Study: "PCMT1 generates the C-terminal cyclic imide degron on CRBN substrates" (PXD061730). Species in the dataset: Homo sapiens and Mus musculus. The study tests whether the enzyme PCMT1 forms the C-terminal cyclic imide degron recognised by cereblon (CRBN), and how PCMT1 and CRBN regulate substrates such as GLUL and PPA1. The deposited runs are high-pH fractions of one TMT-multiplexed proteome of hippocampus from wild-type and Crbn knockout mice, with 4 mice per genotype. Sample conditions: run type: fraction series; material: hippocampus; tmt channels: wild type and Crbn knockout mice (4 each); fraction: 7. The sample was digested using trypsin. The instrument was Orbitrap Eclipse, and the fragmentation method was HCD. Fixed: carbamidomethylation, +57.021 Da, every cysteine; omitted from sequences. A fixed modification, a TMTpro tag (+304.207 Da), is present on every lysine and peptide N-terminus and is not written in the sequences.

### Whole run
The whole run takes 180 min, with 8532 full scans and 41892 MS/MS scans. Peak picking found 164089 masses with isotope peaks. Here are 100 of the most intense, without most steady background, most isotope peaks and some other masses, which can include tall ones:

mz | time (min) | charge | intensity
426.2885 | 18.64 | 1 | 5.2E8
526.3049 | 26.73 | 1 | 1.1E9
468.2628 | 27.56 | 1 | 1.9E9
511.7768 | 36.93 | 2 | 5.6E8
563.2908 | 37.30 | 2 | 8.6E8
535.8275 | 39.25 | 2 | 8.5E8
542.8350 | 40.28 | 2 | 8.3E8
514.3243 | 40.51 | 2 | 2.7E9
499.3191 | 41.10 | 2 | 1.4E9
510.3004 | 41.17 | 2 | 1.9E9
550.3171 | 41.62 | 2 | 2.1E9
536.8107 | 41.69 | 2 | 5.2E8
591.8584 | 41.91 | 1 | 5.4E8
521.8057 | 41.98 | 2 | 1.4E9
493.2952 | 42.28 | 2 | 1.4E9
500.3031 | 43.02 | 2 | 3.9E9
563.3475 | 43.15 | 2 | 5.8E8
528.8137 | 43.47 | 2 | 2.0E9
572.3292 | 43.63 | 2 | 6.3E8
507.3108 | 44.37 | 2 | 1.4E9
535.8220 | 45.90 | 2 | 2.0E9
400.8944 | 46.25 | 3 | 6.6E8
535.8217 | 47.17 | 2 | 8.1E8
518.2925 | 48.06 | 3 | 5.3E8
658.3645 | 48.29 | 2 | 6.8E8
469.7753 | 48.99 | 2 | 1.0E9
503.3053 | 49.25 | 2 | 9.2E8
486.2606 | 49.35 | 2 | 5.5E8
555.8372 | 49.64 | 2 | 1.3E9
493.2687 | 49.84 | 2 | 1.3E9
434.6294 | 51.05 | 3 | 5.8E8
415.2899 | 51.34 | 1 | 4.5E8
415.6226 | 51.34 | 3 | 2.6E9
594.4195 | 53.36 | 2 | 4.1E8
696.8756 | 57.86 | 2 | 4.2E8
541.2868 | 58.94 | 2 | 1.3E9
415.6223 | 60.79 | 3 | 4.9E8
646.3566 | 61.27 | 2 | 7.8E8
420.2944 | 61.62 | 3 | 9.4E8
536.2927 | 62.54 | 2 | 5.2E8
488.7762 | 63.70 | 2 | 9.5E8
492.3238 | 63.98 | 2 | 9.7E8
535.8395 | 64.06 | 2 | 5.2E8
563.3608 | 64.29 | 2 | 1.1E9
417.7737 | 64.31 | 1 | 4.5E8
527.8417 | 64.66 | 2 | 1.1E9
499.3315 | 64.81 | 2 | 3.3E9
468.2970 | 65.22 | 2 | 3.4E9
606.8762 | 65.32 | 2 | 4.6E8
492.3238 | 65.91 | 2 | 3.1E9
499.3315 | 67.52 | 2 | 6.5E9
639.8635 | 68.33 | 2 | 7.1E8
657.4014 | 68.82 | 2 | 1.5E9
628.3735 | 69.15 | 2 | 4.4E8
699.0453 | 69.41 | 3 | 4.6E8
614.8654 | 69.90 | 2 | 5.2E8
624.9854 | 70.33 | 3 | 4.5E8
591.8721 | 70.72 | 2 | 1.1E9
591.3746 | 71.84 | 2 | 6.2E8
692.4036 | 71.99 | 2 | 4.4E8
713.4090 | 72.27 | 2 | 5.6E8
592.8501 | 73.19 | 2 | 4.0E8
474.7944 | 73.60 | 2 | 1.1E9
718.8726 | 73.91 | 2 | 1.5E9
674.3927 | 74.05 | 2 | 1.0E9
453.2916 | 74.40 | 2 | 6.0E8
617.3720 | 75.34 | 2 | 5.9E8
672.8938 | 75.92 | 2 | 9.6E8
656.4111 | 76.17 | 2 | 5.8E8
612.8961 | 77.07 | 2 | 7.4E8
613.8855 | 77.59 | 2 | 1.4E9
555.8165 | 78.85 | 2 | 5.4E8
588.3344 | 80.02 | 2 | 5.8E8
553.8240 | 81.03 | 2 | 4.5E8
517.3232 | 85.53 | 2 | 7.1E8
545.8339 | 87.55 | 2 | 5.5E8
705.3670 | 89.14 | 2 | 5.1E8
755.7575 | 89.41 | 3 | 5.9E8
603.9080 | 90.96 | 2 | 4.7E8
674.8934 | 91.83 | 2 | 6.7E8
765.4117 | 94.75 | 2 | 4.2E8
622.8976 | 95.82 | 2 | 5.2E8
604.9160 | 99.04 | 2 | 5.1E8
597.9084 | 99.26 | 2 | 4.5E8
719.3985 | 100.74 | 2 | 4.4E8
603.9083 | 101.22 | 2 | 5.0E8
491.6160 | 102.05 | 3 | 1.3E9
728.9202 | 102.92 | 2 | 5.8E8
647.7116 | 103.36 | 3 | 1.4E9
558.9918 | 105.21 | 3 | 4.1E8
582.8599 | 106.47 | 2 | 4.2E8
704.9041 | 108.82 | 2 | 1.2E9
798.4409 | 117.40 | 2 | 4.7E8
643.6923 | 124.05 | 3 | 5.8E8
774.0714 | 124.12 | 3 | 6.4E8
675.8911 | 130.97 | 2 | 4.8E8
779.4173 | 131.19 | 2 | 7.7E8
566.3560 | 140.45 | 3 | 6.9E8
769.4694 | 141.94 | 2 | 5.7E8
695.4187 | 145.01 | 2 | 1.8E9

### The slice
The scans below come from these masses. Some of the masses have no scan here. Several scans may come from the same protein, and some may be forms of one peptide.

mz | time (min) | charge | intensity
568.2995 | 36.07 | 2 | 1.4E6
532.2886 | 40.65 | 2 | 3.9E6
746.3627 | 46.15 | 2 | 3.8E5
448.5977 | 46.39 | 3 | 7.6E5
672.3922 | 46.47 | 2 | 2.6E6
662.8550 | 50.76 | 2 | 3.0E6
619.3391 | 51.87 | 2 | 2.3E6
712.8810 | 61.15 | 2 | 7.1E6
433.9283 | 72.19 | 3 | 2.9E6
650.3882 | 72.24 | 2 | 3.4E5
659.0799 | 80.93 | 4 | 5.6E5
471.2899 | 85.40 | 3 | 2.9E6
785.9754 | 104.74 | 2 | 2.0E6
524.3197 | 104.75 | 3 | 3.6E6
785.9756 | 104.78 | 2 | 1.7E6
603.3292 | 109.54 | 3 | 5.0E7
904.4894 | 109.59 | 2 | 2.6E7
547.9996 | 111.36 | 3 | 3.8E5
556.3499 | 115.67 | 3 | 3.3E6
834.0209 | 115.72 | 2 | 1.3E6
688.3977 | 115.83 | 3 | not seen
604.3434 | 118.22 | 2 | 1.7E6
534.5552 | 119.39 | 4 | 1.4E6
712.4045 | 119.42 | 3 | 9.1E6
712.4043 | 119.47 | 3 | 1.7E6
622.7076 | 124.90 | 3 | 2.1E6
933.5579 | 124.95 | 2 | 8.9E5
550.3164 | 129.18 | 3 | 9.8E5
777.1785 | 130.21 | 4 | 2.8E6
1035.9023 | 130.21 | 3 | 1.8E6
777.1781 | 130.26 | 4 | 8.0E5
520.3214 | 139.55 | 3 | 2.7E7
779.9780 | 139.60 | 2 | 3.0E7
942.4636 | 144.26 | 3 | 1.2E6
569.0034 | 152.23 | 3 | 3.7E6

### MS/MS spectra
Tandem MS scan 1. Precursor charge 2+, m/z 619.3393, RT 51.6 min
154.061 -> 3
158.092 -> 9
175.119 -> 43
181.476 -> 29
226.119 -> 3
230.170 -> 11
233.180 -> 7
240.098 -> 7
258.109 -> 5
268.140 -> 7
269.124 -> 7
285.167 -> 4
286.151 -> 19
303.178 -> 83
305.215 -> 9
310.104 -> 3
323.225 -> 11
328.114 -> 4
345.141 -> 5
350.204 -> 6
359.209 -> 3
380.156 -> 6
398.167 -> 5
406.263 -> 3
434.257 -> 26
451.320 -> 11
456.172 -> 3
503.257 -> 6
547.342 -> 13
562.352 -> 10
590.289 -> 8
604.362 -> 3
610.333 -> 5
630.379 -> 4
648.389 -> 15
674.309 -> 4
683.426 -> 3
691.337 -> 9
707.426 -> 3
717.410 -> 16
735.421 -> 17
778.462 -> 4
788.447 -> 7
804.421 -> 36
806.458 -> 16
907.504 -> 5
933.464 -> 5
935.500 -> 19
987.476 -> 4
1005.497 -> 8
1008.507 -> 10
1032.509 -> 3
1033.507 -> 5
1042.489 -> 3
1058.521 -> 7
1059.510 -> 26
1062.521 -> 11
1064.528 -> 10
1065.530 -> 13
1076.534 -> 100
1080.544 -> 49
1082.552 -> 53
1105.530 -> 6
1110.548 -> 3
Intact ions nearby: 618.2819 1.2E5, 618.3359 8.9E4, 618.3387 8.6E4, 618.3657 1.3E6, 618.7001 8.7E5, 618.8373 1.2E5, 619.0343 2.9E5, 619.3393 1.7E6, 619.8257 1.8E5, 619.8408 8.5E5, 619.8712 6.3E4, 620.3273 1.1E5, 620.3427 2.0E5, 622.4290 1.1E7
Best hit: ELTSAEQR (99%)
Assigned peaks: {"158.092": "y1-NH3", "175.119": "y1", "240.098": "internal EQ-H2O", "258.109": "internal EQ", "285.167": "y2-H2O", "286.151": "y2-NH3", "303.178": "y2", "305.215": "intact tag", "406.263": "a1", "434.257": "b1", "503.257": "y4", "547.342": "b2", "590.289": "y5", "610.333": "parent-H2O 2+", "630.379": "b3-H2O", "648.389": "b3", "674.309": "y6-NH3", "691.337": "y6", "707.426": "a4", "717.410": "b4-H2O", "735.421": "b4", "778.462": "a5", "788.447": "b5-H2O", "804.421": "y7", "806.458": "b5", "907.504": "a6", "935.500": "b6"}

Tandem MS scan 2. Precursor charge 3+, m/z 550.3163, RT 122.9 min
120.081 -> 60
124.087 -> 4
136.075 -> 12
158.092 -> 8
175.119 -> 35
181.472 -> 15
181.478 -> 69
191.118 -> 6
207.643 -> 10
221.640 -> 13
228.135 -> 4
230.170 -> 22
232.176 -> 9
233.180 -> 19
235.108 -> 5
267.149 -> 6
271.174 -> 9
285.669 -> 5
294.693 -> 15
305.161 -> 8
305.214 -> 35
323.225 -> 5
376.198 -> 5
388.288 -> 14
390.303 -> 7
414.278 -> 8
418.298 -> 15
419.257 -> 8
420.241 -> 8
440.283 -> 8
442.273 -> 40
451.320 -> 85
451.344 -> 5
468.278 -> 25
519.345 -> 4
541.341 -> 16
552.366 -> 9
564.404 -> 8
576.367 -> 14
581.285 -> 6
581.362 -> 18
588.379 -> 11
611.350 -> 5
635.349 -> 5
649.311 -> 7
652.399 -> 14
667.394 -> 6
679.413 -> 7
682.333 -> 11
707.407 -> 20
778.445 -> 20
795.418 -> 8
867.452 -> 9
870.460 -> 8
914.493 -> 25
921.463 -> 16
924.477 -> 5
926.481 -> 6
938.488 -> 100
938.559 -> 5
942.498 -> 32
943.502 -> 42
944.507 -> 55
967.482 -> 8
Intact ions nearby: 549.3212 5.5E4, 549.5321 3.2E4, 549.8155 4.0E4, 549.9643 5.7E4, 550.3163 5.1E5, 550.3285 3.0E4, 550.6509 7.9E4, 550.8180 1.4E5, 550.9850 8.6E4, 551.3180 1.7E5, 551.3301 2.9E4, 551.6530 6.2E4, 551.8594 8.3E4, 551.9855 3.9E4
Best hit: HVFFFDTK (85%)
Assigned peaks: {"120.081": "imm(F)", "221.640": "b1 2+", "271.174": "b2 2+", "305.214": "intact tag", "414.278": "a1", "442.273": "b1", "451.320": "y1", "541.341": "b2", "552.366": "y2", "667.394": "y3", "944.507": "y5-NH3"}

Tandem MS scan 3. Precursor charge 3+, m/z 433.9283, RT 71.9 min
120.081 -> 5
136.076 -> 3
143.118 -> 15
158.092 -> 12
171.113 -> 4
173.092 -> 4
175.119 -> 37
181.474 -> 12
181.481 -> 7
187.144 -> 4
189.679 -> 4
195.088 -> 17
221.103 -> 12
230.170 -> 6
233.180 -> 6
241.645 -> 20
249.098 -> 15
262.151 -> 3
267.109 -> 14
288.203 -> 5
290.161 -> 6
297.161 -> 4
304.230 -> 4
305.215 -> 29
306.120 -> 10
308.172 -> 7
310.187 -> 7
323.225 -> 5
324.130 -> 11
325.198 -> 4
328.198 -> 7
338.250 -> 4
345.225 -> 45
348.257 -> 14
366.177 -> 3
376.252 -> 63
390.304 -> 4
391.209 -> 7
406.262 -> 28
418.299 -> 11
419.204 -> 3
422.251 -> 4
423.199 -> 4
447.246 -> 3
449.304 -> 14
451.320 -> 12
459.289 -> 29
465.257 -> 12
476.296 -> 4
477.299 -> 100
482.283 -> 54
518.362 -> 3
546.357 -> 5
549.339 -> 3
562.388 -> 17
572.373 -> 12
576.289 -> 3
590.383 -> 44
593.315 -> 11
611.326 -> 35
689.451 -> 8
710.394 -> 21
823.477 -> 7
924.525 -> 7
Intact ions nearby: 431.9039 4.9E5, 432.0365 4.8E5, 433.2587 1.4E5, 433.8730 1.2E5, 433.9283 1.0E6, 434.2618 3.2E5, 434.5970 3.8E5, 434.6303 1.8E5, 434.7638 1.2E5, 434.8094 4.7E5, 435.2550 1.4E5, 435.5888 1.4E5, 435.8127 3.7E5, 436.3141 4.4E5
Best hit: ATLVEHGIR (99%)
Assigned peaks: {"143.118": "internal GI-CO", "158.092": "y1-NH3", "171.113": "internal GI", "175.119": "y1", "195.088": "internal HG", "241.645": "y4 2+", "249.098": "internal EH-H2O", "267.109": "internal EH", "288.203": "y2", "297.161": "y5-H2O 2+", "305.215": "intact tag", "306.120": "internal EHG-H2O", "308.172": "internal HGI", "324.130": "internal EHG", "328.198": "y3-NH3", "345.225": "y3", "348.257": "a1", "366.177": "internal VEH", "376.252": "b1", "423.199": "internal VEHG", "449.304": "a2", "459.289": "b2-H2O", "465.257": "y4-NH3", "477.299": "b2", "482.283": "y4", "562.388": "a3", "572.373": "b3-H2O", "590.383": "b3", "593.315": "y5-H2O", "611.326": "y5", "689.451": "b4", "710.394": "y6", "823.477": "y7", "924.525": "y8"}

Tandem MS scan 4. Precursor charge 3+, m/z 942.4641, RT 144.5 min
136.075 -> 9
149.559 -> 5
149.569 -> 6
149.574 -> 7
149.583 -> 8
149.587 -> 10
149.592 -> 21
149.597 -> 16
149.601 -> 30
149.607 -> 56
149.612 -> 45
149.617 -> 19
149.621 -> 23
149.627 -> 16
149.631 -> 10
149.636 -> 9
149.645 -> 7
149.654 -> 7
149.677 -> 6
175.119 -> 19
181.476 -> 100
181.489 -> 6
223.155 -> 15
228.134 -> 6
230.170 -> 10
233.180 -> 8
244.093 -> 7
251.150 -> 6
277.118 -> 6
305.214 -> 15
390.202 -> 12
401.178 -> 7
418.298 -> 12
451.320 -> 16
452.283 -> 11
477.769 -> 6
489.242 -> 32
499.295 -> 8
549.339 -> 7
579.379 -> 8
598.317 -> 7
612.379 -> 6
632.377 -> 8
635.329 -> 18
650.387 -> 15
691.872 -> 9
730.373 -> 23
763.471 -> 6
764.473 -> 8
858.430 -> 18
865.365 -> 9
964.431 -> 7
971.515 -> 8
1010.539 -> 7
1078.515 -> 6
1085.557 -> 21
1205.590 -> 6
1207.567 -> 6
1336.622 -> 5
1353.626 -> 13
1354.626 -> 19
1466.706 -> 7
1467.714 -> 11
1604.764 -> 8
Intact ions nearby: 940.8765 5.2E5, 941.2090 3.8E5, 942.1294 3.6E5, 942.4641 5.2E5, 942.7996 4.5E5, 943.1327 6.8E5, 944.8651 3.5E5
Best hit: FYDQLNHHIFELVSSSDANER (99%)
Assigned peaks: {"136.075": "imm(Y)", "175.119": "y1", "305.214": "intact tag", "390.202": "internal IFE", "401.178": "y3-NH3", "452.283": "b1", "489.242": "y4", "730.373": "b3", "858.430": "b4", "865.365": "y8", "964.431": "y9", "971.515": "b5", "1085.557": "b6", "1205.590": "b7-NH3", "1353.626": "y12", "1354.626": "y12 13C", "1466.706": "y13", "1467.714": "y13 13C"}

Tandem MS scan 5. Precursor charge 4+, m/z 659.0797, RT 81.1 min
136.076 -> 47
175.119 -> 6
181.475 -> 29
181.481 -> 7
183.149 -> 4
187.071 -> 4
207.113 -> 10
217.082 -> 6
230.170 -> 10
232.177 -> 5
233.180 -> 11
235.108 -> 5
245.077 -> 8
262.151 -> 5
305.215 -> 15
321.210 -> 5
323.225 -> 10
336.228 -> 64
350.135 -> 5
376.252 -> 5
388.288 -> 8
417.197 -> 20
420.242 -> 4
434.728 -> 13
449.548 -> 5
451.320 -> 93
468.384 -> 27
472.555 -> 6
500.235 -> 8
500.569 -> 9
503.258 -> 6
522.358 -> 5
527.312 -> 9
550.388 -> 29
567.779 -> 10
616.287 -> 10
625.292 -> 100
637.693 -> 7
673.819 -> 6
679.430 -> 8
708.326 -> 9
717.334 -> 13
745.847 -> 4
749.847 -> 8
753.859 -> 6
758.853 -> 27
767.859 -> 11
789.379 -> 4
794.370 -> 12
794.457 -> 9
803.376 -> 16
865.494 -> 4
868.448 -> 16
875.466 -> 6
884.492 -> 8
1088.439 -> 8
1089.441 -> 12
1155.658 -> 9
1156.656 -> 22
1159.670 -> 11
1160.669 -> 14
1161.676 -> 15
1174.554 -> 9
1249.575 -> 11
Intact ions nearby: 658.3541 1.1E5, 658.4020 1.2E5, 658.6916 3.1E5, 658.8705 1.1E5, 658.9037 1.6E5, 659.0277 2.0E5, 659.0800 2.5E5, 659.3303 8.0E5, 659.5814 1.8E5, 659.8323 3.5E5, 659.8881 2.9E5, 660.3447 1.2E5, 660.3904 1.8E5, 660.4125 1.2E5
Best hit: YREDHEDPSTAYADEVK (99%)
Assigned peaks: {"136.076": "imm(Y)", "187.071": "internal AD", "207.113": "internal AY-CO", "217.082": "internal ED-CO", "235.108": "internal AY", "245.077": "internal ED", "305.215": "intact tag", "350.135": "internal YAD", "417.197": "b7 3+", "434.728": "b4 2+", "449.548": "b8 3+", "451.320": "y1", "503.258": "b5 2+", "550.388": "y2", "567.779": "b6 2+", "616.287": "b7-H2O 2+", "625.292": "b7 2+", "673.819": "b8 2+", "679.430": "y3", "708.326": "b9-H2O 2+", "717.334": "b9 2+", "758.853": "b10-H2O 2+", "767.859": "b10 2+", "794.370": "b11-H2O 2+", "794.457": "y4", "803.376": "b11 2+", "865.494": "y5", "868.448": "b4", "1249.575": "b7"}

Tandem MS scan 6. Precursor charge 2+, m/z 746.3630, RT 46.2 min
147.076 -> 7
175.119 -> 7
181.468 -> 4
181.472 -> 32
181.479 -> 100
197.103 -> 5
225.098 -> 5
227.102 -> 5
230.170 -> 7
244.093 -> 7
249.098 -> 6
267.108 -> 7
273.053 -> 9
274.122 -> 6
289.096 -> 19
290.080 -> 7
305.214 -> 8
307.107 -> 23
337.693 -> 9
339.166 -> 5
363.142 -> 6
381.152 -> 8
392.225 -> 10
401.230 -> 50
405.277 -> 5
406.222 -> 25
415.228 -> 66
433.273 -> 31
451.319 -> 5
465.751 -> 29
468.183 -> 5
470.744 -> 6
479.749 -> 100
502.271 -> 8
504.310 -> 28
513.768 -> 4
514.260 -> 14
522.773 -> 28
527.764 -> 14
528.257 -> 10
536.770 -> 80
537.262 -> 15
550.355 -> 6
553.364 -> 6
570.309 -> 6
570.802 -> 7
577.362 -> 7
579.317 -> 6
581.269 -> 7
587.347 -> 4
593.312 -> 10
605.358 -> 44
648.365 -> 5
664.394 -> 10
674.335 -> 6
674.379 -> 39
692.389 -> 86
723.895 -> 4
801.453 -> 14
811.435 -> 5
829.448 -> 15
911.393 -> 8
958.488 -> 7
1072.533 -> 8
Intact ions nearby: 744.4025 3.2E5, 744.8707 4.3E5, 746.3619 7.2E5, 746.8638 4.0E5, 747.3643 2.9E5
Best hit: QATSHENLCQ (99%)
Assigned peaks: {"147.076": "y1", "197.103": "internal SH-CO", "225.098": "internal SH", "244.093": "internal EN", "249.098": "internal HE-H2O", "267.108": "internal HE", "274.122": "internal LC", "289.096": "y2-H2O", "290.080": "y2-NH3", "305.214": "intact tag", "307.107": "y2", "363.142": "internal HEN-H2O", "381.152": "internal HEN", "405.277": "a1", "406.222": "b5-H2O 2+", "415.228": "b5 2+", "433.273": "b1", "468.183": "internal SHEN", "470.744": "b6-H2O 2+", "479.749": "b6 2+", "504.310": "b2", "527.764": "b7-H2O 2+", "528.257": "b7-NH3 2+", "536.770": "b7 2+", "577.362": "a3", "587.347": "b3-H2O", "593.312": "b8 2+", "605.358": "b3", "664.394": "a4", "674.379": "b4-H2O", "692.389": "b4", "801.453": "a5", "811.435": "b5-H2O", "829.448": "b5", "958.488": "b6", "1072.533": "b7"}

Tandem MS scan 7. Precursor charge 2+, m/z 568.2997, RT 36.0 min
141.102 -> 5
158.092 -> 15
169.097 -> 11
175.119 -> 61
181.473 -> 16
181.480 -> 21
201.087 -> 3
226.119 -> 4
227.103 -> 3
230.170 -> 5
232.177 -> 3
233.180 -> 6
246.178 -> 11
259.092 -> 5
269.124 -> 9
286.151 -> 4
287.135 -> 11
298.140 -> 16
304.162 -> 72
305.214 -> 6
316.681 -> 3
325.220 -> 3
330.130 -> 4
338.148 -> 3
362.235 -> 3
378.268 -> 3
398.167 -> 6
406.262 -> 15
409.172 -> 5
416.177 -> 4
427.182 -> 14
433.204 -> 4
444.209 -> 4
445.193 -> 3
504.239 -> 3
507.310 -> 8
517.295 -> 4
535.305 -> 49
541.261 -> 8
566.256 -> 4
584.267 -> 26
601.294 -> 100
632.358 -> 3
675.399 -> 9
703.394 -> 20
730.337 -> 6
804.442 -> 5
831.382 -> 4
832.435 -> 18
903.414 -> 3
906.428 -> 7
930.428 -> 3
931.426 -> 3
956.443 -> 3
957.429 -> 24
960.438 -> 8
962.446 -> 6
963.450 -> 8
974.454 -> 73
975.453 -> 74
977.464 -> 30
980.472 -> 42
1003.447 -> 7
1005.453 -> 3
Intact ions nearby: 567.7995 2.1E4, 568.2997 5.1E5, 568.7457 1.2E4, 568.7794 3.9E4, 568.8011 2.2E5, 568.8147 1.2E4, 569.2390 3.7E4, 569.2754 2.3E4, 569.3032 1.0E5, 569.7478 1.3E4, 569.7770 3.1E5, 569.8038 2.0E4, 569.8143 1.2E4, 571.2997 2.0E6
Best hit: TEPAEER (99%)
Assigned peaks: {"141.102": "internal PA-CO", "158.092": "y1-NH3", "169.097": "internal PA", "175.119": "y1", "201.087": "internal AE", "227.103": "internal EP", "259.092": "internal EE", "286.151": "y2-H2O", "287.135": "y2-NH3", "298.140": "internal EPA", "304.162": "y2", "305.214": "intact tag", "330.130": "internal AEE", "378.268": "a1", "406.262": "b1", "416.177": "y3-NH3", "427.182": "internal EPAE", "433.204": "y3", "504.239": "y4", "507.310": "a2", "517.295": "b2-H2O", "535.305": "b2", "584.267": "y5-NH3", "601.294": "y5", "632.358": "b3", "675.399": "a4", "703.394": "b4", "730.337": "y6", "804.442": "a5", "832.435": "b5"}

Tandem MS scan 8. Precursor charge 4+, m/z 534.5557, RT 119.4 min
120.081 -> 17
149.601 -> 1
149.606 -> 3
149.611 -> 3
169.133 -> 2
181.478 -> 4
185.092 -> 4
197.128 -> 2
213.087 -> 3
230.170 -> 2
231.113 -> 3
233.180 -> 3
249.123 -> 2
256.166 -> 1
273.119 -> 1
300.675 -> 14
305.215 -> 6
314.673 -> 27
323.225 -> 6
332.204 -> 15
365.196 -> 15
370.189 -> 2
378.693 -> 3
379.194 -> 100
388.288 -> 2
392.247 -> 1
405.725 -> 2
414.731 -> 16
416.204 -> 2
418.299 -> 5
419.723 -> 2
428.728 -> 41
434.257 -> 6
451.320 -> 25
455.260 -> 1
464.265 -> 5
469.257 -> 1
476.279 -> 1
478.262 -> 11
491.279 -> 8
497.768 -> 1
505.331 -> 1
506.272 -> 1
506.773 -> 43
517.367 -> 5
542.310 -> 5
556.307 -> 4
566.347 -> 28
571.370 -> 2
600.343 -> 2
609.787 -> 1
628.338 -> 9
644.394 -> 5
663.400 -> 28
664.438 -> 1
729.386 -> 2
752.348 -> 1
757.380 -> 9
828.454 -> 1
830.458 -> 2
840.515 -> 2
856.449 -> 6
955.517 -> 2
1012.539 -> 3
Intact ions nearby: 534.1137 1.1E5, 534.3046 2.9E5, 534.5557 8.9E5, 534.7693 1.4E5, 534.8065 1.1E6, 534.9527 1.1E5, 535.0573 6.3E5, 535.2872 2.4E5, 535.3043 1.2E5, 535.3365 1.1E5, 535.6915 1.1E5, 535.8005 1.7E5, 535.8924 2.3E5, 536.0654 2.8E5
Best hit: EGHEVVGVFTIPDK (99%)
Assigned peaks: {"120.081": "imm(F)", "185.092": "internal PD-CO", "213.087": "internal PD", "231.113": "internal FT-H2O", "249.123": "internal FT", "256.166": "internal VVG", "305.215": "intact tag", "314.673": "b3 2+", "332.204": "y3 2+", "370.189": "b4-H2O 2+", "379.194": "b4 2+", "419.723": "b5-H2O 2+", "428.728": "b5 2+", "434.257": "b1", "451.320": "y1", "469.257": "b6-H2O 2+", "478.262": "b6 2+", "491.279": "b2", "497.768": "b7-H2O 2+", "506.773": "b7 2+", "556.307": "b8 2+", "566.347": "y2", "600.343": "a3", "628.338": "b3", "663.400": "y3", "729.386": "a4", "757.380": "b4", "828.454": "a5", "856.449": "b5", "955.517": "b6", "1012.539": "b7"}

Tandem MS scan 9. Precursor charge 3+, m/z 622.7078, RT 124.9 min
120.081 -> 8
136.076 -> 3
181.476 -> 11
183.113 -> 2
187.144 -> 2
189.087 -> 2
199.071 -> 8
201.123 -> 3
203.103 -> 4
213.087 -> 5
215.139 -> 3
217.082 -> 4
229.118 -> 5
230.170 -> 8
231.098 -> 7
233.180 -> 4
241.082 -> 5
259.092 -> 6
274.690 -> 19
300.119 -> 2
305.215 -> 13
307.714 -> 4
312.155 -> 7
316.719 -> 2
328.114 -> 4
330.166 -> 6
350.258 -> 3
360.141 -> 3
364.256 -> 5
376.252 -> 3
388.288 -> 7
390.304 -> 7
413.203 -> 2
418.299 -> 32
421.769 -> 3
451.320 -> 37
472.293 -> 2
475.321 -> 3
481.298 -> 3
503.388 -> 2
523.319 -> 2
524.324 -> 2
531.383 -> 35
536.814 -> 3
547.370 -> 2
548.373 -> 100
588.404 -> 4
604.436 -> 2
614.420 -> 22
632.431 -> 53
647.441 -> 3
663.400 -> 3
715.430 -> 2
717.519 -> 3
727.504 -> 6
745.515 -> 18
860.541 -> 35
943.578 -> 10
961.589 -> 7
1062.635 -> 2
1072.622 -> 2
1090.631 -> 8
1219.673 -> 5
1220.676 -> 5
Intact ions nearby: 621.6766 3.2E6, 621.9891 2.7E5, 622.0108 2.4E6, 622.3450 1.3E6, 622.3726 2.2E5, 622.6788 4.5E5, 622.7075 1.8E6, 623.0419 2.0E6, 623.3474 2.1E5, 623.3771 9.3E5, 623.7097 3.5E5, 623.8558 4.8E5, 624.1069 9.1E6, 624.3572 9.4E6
Best hit: LLTLDTEEVPK (99%)
Assigned peaks: {"187.144": "internal LT-CO", "189.087": "internal DT-CO", "199.071": "internal DT-H2O", "201.123": "internal LD-CO", "203.103": "internal TE-CO", "213.087": "internal TE-H2O", "215.139": "internal LT", "217.082": "internal DT", "229.118": "internal LD", "231.098": "internal TE", "241.082": "internal EE-H2O", "259.092": "internal EE", "274.690": "y2 2+", "305.215": "intact tag", "312.155": "internal TLD-H2O", "330.166": "internal TLD", "360.141": "internal TEE", "390.304": "a1", "418.299": "b1", "451.320": "y1", "503.388": "a2", "531.383": "b2", "548.373": "y2", "604.436": "a3", "614.420": "b3-H2O", "632.431": "b3", "647.441": "y3", "717.519": "a4", "727.504": "b4-H2O", "745.515": "b4", "860.541": "b5", "943.578": "b6-H2O", "961.589": "b6", "1062.635": "a7", "1072.622": "b7-H2O", "1090.631": "b7", "1219.673": "b8", "1220.676": "b8 13C"}

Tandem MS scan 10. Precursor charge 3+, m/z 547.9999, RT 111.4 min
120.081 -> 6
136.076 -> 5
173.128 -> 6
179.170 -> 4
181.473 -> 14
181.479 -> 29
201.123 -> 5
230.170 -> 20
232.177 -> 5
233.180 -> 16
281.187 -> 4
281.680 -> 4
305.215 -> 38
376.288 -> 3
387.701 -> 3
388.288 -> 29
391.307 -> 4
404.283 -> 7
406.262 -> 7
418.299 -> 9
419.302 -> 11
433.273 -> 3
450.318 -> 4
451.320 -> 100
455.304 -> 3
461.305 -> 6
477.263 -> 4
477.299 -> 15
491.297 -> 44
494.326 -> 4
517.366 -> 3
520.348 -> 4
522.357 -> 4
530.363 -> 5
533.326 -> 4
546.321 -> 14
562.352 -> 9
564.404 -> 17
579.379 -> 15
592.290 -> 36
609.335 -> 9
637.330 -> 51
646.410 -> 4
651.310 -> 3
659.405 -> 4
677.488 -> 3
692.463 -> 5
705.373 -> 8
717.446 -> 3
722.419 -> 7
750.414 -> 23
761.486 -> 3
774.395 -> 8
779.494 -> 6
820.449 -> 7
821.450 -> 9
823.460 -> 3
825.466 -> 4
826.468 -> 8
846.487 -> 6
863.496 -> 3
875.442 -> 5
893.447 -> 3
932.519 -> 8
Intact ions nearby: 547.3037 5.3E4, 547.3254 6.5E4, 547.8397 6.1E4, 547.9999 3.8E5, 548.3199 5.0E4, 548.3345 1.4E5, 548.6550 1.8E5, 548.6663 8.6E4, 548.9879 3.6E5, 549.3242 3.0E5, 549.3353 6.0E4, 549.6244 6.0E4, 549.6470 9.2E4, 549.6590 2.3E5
Best hit: TACILSLQK (99%)
Assigned peaks: {"281.680": "y2-NH3 2+", "305.215": "intact tag", "406.262": "b1", "451.320": "y1", "477.299": "b2", "494.326": "y6-H2O 2+", "562.352": "y2-NH3", "579.379": "y2", "609.335": "a3", "637.330": "b3", "692.463": "y3", "722.419": "a4", "750.414": "b4", "761.486": "y4-H2O", "779.494": "y4", "863.496": "b5", "932.519": "b6-H2O"}

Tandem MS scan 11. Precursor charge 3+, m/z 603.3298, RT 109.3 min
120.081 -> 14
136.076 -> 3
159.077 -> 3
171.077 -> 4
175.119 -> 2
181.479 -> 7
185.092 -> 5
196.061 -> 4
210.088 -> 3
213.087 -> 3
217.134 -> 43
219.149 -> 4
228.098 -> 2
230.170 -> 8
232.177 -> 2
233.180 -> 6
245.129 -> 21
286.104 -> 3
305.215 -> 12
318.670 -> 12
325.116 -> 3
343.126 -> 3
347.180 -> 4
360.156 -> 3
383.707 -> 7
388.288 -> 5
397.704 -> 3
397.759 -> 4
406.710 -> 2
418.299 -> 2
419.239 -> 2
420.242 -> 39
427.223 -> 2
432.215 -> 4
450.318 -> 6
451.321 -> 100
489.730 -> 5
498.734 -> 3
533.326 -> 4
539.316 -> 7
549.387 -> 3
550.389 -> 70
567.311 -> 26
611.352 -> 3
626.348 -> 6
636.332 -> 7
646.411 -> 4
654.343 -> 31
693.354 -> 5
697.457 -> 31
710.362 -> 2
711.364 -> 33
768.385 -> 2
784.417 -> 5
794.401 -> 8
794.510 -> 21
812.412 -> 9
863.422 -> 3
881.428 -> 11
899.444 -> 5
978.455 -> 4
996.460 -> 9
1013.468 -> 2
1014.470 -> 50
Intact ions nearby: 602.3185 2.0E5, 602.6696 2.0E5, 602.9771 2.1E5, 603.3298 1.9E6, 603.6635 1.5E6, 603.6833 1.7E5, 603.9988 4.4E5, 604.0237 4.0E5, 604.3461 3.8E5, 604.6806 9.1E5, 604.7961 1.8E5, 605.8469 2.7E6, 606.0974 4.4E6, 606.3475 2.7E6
Best hit: DFSGTSDPFVK (99%)
Assigned peaks: {"120.081": "imm(F)", "159.077": "internal GT", "185.092": "internal DP-CO", "213.087": "internal DP", "217.134": "internal PF-CO", "245.129": "internal PF", "305.215": "intact tag", "360.156": "internal DPF", "397.759": "y4 2+", "420.242": "b1", "451.321": "y1", "539.316": "a2", "550.389": "y2", "567.311": "b2", "626.348": "a3", "636.332": "b3-H2O", "654.343": "b3", "693.354": "b4-H2O", "697.457": "y3", "711.364": "b4", "784.417": "a5", "794.401": "b5-H2O", "794.510": "y4", "812.412": "b5", "881.428": "b6-H2O", "899.444": "b6", "996.460": "b7-H2O", "1014.470": "b7"}

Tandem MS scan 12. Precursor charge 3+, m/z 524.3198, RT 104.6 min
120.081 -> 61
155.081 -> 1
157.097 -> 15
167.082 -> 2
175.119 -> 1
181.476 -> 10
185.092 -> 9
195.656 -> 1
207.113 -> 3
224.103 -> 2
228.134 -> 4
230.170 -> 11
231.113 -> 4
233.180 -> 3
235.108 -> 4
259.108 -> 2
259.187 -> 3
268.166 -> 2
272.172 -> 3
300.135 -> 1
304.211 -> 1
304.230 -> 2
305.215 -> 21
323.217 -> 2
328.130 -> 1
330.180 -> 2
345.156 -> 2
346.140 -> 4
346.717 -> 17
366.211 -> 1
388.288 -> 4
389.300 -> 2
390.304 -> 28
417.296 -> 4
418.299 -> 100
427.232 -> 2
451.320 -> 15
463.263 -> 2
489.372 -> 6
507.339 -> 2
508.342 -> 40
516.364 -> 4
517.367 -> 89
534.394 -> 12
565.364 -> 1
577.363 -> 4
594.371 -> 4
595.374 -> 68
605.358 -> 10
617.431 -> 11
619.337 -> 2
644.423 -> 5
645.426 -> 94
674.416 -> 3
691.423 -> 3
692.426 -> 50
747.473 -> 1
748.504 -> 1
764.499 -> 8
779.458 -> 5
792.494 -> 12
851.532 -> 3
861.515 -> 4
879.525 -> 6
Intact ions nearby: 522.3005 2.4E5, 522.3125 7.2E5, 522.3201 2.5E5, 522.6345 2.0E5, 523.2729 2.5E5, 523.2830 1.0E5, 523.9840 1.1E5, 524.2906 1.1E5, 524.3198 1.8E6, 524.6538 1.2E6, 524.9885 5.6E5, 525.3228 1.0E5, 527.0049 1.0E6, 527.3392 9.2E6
Best hit: IVQFSPSGK (99%)
Assigned peaks: {"120.081": "imm(F)", "157.097": "internal SP-CO", "167.082": "internal SP-H2O", "185.092": "internal SP", "207.113": "internal FS-CO", "228.134": "internal VQ", "235.108": "internal FS", "305.215": "intact tag", "346.717": "y4 2+", "390.304": "a1", "418.299": "b1", "451.320": "y1", "489.372": "a2", "508.342": "y2", "517.367": "b2", "577.363": "y3-H2O", "595.374": "y3", "617.431": "a3", "645.426": "b3", "674.416": "y4-H2O", "692.426": "y4", "764.499": "a4", "779.458": "y5", "792.494": "b4", "851.532": "a5", "861.515": "b5-H2O", "879.525": "b5"}

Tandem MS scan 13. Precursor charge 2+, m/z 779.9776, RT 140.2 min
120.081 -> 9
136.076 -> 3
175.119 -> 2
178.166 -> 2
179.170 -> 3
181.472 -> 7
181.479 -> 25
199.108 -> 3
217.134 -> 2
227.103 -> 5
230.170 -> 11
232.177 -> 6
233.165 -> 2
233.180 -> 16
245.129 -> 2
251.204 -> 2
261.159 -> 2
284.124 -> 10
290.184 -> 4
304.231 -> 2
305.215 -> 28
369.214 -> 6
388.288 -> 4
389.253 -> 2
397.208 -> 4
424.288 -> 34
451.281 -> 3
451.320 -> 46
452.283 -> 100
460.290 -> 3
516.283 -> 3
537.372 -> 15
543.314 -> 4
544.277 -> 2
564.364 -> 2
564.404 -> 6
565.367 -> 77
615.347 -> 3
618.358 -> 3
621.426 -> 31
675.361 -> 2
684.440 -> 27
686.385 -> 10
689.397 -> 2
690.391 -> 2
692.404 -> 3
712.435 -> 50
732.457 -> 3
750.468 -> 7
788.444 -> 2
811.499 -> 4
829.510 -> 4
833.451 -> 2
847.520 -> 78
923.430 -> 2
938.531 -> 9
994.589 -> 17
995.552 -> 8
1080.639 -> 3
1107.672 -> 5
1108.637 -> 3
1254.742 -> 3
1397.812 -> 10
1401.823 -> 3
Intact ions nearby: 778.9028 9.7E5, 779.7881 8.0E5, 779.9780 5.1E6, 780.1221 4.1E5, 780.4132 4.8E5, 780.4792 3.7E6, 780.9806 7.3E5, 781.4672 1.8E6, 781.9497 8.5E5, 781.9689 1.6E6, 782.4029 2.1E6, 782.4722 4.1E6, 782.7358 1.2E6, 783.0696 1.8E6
Best hit: FLFPEGIK (99%)
Assigned peaks: {"120.081": "imm(F)", "199.108": "internal PE-CO", "217.134": "internal FP-CO", "227.103": "internal PE", "233.165": "internal LF-CO", "245.129": "internal FP", "261.159": "internal LF", "284.124": "internal PEG", "305.215": "intact tag", "397.208": "internal PEGI", "424.288": "a1", "451.320": "y1", "452.283": "b1", "537.372": "a2", "564.404": "y2", "565.367": "b2", "621.426": "y3", "684.440": "a3", "712.435": "b3", "732.457": "y4-H2O", "750.468": "y4", "829.510": "y5-H2O", "847.520": "y5", "938.531": "b5", "994.589": "y6", "995.552": "b6", "1080.639": "a7", "1107.672": "y7", "1108.637": "b7"}

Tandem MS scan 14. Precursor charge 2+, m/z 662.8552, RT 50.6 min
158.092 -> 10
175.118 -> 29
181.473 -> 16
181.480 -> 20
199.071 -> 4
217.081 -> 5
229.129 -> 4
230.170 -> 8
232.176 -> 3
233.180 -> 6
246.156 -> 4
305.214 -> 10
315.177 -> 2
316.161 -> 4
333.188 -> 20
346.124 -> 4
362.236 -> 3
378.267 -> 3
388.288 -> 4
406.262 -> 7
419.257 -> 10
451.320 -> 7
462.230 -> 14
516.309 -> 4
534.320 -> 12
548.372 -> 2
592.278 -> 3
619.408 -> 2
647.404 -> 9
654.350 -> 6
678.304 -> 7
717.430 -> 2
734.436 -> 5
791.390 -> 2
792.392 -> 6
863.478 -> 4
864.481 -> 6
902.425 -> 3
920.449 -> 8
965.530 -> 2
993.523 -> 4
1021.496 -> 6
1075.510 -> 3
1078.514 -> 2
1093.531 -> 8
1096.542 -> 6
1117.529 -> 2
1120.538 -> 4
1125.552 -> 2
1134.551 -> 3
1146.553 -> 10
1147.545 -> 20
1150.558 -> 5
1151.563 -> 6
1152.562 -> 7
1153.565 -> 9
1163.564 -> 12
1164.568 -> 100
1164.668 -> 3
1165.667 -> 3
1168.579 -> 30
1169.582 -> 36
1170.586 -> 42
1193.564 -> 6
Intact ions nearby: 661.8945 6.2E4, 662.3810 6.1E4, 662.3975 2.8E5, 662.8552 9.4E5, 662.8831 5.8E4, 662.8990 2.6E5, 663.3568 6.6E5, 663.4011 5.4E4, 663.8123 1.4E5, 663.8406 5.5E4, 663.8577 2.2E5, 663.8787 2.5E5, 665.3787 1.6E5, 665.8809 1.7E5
Best hit: TQLSEESAR (99%)
Assigned peaks: {"158.092": "y1-NH3", "175.118": "y1", "229.129": "y2-NH3", "246.156": "y2", "305.214": "intact tag", "315.177": "y3-H2O", "316.161": "y3-NH3", "333.188": "y3", "346.124": "internal SEE", "378.267": "a1", "406.262": "b1", "462.230": "y4", "516.309": "b2-H2O", "534.320": "b2", "619.408": "a3", "647.404": "b3", "678.304": "y6", "734.436": "b4", "791.390": "y7", "863.478": "b5", "902.425": "y8-NH3"}

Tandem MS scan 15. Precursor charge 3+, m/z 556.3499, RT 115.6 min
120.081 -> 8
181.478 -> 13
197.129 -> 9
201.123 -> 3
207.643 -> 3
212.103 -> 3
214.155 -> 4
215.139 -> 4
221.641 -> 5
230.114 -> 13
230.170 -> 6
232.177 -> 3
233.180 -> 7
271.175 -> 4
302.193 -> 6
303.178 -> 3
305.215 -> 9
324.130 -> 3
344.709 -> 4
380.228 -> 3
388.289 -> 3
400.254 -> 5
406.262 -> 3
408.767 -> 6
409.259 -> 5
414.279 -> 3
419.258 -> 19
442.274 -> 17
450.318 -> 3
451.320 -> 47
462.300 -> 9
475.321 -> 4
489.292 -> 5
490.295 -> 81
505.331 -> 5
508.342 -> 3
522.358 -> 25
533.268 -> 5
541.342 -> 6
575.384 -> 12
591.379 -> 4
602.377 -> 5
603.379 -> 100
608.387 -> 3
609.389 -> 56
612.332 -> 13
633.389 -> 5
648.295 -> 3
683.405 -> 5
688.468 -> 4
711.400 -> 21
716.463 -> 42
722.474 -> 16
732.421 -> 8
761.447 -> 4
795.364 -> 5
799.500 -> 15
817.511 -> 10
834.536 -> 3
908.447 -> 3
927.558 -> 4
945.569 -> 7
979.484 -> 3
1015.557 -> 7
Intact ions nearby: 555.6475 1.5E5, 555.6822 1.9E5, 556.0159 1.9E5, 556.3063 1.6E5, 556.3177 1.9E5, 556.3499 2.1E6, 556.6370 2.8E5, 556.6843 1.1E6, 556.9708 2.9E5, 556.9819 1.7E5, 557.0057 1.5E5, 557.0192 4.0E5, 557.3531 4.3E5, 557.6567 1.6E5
Best hit: NALLTQISAK (99%)
Assigned peaks: {"197.129": "internal LT-H2O", "201.123": "internal IS", "212.103": "internal TQ-H2O", "215.139": "internal LT", "230.114": "internal TQ", "305.215": "intact tag", "419.258": "b1", "451.320": "y1", "462.300": "a2", "490.295": "b2", "505.331": "y2-NH3", "522.358": "y2", "575.384": "a3", "591.379": "y3-H2O", "603.379": "b3", "609.389": "y3", "688.468": "a4", "716.463": "b4", "722.474": "y4", "799.500": "b5-H2O", "817.511": "b5", "927.558": "b6-H2O", "945.569": "b6"}

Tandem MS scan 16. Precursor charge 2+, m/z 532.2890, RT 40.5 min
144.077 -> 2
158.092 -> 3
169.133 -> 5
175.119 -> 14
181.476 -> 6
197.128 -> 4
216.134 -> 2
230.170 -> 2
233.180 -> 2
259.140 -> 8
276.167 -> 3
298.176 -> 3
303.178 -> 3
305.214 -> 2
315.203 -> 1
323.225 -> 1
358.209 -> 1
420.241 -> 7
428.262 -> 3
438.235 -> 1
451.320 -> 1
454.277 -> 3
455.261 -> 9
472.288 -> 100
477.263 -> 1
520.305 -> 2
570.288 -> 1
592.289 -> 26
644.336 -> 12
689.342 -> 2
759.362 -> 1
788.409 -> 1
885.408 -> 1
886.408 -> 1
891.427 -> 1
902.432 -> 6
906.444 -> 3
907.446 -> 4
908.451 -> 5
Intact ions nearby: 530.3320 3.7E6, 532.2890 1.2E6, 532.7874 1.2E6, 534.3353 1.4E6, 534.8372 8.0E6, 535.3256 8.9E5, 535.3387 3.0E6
Best hit: unknown

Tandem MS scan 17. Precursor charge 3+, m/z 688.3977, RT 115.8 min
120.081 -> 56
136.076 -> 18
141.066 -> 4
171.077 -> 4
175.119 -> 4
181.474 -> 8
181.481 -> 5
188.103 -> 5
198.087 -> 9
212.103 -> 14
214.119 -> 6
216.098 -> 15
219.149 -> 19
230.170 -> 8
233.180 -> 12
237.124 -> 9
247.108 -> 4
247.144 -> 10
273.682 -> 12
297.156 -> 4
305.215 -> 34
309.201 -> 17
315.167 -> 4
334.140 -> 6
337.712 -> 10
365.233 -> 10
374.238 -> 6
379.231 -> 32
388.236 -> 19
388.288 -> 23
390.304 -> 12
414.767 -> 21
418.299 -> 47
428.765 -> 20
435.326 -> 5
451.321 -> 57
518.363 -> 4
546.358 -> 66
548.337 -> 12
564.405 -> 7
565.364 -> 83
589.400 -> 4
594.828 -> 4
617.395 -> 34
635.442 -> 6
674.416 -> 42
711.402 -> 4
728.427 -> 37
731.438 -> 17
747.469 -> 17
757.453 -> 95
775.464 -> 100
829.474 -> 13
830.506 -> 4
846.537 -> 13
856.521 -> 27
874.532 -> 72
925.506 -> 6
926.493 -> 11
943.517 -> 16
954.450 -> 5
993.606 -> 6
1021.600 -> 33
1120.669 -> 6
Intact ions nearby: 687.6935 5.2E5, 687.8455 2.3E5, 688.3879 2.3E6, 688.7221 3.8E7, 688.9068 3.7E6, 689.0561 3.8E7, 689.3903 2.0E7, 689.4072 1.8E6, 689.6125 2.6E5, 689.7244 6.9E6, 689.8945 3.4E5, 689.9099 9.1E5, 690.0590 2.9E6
Best hit: LQAGTVFVNTYNK (99%)
Assigned peaks: {"120.081": "imm(F)", "136.076": "imm(Y)", "188.103": "internal NT-CO", "198.087": "internal NT-H2O", "214.119": "internal VN", "216.098": "internal NT", "219.149": "internal VF-CO", "247.144": "internal VF", "297.156": "internal VNT-H2O", "305.215": "intact tag", "315.167": "internal VNT", "390.304": "a1", "418.299": "b1", "451.321": "y1", "518.363": "a2", "546.358": "b2", "548.337": "y2-NH3", "565.364": "y2", "589.400": "a3", "617.395": "b3", "674.416": "b4", "711.402": "y3-NH3", "728.427": "y3", "747.469": "a5", "757.453": "b5-H2O", "775.464": "b5", "829.474": "y4", "846.537": "a6", "856.521": "b6-H2O", "874.532": "b6", "925.506": "y5-H2O", "926.493": "y5-NH3", "943.517": "y5", "993.606": "a7", "1021.600": "b7", "1120.669": "b8"}

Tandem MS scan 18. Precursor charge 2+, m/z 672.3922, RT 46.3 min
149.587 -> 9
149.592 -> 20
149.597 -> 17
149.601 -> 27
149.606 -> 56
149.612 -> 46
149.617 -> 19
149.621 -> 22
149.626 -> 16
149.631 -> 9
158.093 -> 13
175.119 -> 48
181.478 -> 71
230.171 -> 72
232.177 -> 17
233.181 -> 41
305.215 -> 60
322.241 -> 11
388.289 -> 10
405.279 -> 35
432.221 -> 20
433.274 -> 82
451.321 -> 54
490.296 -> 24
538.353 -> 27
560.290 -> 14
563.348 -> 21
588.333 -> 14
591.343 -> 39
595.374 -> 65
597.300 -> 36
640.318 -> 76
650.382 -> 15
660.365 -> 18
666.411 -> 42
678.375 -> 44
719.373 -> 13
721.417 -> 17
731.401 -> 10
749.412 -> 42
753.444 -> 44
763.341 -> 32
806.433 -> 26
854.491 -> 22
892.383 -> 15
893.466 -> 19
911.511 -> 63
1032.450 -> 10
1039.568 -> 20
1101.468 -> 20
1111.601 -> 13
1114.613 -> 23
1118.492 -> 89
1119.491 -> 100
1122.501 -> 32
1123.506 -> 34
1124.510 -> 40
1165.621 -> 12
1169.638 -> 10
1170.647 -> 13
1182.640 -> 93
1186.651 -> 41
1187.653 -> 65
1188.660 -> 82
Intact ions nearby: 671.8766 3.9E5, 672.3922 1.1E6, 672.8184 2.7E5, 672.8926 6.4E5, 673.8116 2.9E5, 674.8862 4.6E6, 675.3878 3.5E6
Best hit: QGTSAGSK (99%)
Assigned peaks: {"305.215": "intact tag", "405.279": "a1", "433.274": "b1", "451.321": "y1", "490.296": "b2", "538.353": "y2", "563.348": "a3", "591.343": "b3", "595.374": "y3", "650.382": "a4", "660.365": "b4-H2O", "666.411": "y4", "678.375": "b4", "721.417": "a5", "731.401": "b5-H2O", "749.412": "b5", "753.444": "y5", "806.433": "b6", "854.491": "y6", "893.466": "b7", "911.511": "y7"}

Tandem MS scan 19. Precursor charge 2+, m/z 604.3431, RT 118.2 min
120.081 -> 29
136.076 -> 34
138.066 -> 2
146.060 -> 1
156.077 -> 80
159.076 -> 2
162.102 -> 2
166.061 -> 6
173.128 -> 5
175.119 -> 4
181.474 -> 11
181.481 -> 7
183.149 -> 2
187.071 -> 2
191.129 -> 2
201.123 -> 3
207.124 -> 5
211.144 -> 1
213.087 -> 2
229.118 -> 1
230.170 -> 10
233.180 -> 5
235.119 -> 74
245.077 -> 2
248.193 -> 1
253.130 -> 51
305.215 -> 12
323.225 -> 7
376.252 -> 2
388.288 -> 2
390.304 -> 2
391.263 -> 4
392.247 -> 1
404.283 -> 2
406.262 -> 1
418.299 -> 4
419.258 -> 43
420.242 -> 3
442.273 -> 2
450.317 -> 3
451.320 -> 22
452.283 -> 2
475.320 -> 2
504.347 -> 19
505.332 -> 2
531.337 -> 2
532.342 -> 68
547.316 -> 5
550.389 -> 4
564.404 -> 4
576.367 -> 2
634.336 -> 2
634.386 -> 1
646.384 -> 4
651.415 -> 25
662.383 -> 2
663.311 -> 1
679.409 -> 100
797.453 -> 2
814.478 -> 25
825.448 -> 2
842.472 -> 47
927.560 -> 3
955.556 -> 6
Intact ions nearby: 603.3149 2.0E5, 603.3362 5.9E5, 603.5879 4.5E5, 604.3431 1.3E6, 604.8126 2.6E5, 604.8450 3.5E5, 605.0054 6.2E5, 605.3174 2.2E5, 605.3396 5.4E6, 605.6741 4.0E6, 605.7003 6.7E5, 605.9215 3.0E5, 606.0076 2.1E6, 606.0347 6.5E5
Best hit: NLFYLPH (98%)
Assigned peaks: {"120.081": "imm(F)", "136.076": "imm(Y)", "138.066": "y1-H2O", "156.077": "y1", "183.149": "internal LP-CO", "211.144": "internal LP", "235.119": "y2-H2O", "253.130": "y2", "305.215": "intact tag", "391.263": "a1", "419.258": "b1", "504.347": "a2", "532.342": "b2", "651.415": "a3", "662.383": "b3-NH3", "679.409": "b3", "814.478": "a4", "825.448": "b4-NH3", "842.472": "b4", "927.560": "a5", "955.556": "b5"}

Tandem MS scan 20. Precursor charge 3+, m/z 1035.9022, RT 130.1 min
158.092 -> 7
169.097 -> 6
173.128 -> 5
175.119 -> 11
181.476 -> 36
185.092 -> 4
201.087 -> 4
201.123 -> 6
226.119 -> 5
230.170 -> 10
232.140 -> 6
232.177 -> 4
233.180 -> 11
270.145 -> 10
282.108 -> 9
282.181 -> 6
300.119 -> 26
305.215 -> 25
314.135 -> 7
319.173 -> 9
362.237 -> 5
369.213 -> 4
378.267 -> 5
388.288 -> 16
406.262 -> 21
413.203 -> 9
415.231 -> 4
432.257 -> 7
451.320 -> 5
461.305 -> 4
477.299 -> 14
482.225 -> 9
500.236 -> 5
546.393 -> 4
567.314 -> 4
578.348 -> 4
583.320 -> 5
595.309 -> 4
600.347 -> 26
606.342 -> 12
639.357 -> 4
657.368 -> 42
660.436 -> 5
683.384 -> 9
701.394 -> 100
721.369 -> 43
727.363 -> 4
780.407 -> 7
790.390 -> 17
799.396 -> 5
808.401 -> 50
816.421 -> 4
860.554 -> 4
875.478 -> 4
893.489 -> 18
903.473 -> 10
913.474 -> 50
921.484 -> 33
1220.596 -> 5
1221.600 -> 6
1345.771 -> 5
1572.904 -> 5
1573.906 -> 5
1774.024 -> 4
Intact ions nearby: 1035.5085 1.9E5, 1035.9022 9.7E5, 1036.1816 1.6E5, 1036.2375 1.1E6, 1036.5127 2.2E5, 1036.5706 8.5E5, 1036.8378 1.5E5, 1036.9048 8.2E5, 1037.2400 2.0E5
Best hit: TAEDSLPSDLSLNLKPDTPALSGR (99%)
Assigned peaks: {"158.092": "y1-NH3", "169.097": "internal PA", "173.128": "internal SL-CO", "175.119": "y1", "185.092": "internal PS", "201.087": "internal AE", "201.123": "internal SL", "232.140": "y2", "270.145": "internal TPA", "282.108": "internal PSD-H2O", "282.181": "internal PAL", "300.119": "internal PSD", "305.215": "intact tag", "314.135": "internal PDT", "319.173": "y3", "369.213": "internal PALS", "378.267": "a1", "406.262": "b1", "413.203": "internal DSLP", "415.231": "y4-NH3", "432.257": "y4", "477.299": "b2", "482.225": "internal PDTPA", "500.236": "internal PSDLS", "546.393": "internal LK", "578.348": "a3", "583.320": "y6-NH3", "595.309": "internal PDTPAL", "600.347": "y6", "606.342": "b3", "660.436": "internal NLK", "683.384": "y7-H2O", "701.394": "y7", "721.369": "b4", "780.407": "a5", "790.390": "b5-H2O", "799.396": "y8-NH3", "808.401": "b5", "816.421": "y8", "893.489": "a6", "903.473": "b6-H2O", "913.474": "y9", "921.484": "b6", "1220.596": "b9", "1221.600": "b9 13C", "1345.771": "y10", "1572.904": "y12", "1573.906": "y12 13C"}

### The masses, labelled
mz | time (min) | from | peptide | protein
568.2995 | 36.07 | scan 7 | TEPAEER | Zfyve9
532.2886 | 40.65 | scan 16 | no label | -
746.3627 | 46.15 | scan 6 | QATSHENLCQ | Mtor
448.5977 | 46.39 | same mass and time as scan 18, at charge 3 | QGTSAGSK | Syt7 (or a close relative)
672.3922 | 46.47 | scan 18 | QGTSAGSK | Syt7 (or a close relative)
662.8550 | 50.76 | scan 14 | TQLSEESAR | Heatr5b
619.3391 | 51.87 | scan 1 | ELTSAEQR | Golgb1
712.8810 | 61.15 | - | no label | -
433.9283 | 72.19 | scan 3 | ATLVEHGIR | Acaca
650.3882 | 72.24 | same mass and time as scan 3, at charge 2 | ATLVEHGIR | Acaca
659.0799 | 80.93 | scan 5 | YREDHEDPSTAYADEVK | Etnppl
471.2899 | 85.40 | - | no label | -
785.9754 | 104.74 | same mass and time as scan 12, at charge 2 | IVQFSPSGK | Pam
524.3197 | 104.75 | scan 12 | IVQFSPSGK | Pam
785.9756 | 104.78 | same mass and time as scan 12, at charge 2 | IVQFSPSGK | Pam
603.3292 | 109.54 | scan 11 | DFSGTSDPFVK | Syt7 (or a close relative)
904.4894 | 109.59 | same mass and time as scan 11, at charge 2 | DFSGTSDPFVK | Syt7 (or a close relative)
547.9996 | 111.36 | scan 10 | TACILSLQK | Golgb1
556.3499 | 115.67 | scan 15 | NALLTQISAK | Golgb1
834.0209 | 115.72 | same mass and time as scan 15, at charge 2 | NALLTQISAK | Golgb1
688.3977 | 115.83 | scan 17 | LQAGTVFVNTYNK | Aldh1l1
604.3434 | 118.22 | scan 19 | NLFYLPH | Pam
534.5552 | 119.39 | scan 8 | EGHEVVGVFTIPDK | Aldh1l1
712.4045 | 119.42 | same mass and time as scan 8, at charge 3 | EGHEVVGVFTIPDK | Aldh1l1
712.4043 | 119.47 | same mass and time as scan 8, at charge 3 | EGHEVVGVFTIPDK | Aldh1l1
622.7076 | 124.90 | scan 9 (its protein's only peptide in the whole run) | LLTLDTEEVPK | Tspan18 (rests on one peptide)
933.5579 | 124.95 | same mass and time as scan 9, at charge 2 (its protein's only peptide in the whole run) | LLTLDTEEVPK | Tspan18 (rests on one peptide)
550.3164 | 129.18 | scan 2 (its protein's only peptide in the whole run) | HVFFFDTK | Utp11 (rests on one peptide)
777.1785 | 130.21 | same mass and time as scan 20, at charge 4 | TAEDSLPSDLSLNLKPDTPALSGR | Zfyve9
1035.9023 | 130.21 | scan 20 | TAEDSLPSDLSLNLKPDTPALSGR | Zfyve9
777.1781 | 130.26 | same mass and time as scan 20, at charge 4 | TAEDSLPSDLSLNLKPDTPALSGR | Zfyve9
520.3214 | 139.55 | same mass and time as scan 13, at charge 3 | FLFPEGIK | Aldh1l1 (or a close relative)
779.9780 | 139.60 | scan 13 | FLFPEGIK | Aldh1l1 (or a close relative)
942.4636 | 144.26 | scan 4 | FYDQLNHHIFELVSSSDANER | Mtor
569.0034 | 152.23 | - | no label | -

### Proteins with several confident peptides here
- Scans 1, 10 and 15: 3 peptides of Golgb1 protein (Golgb1, B2RWW2). These scans cover residues 289-296, 386-394 and 1859-1868 of its 3238 residues.
- Scans 4 and 6: 2 peptides of Serine/threonine-protein kinase mTOR (Mtor, Q9JLN9). These scans cover residues 63-83 and 2531-2540 of its 2549 residues.
- Scans 7 and 20: 2 peptides of Zinc finger FYVE domain-containing protein (Zfyve9, A2A8R0). These scans cover residues 317-347 of its 1397 residues.
- Scans 8, 13 and 17: 3 peptides of Cytosolic 10-formyltetrahydrofolate dehydrogenase (Aldh1l1, Q8R0Y6). These scans cover residues 22-35, 167-174 and 853-865 of its 902 residues. 1 of the peptides could also come from a close relative.
- Scans 11 and 18: 2 peptides of Isoform 4 of Synaptotagmin-7 (Syt7, Q9R0N7-4). These scans cover residues 155-162 and 330-340 of its 567 residues. Each could also come from a close relative.
- Scans 12 and 19: 2 peptides of Peptidyl-glycine alpha-amidating monooxygenase (Pam, P97467). These scans cover residues 579-585 and 659-667 of its 979 residues.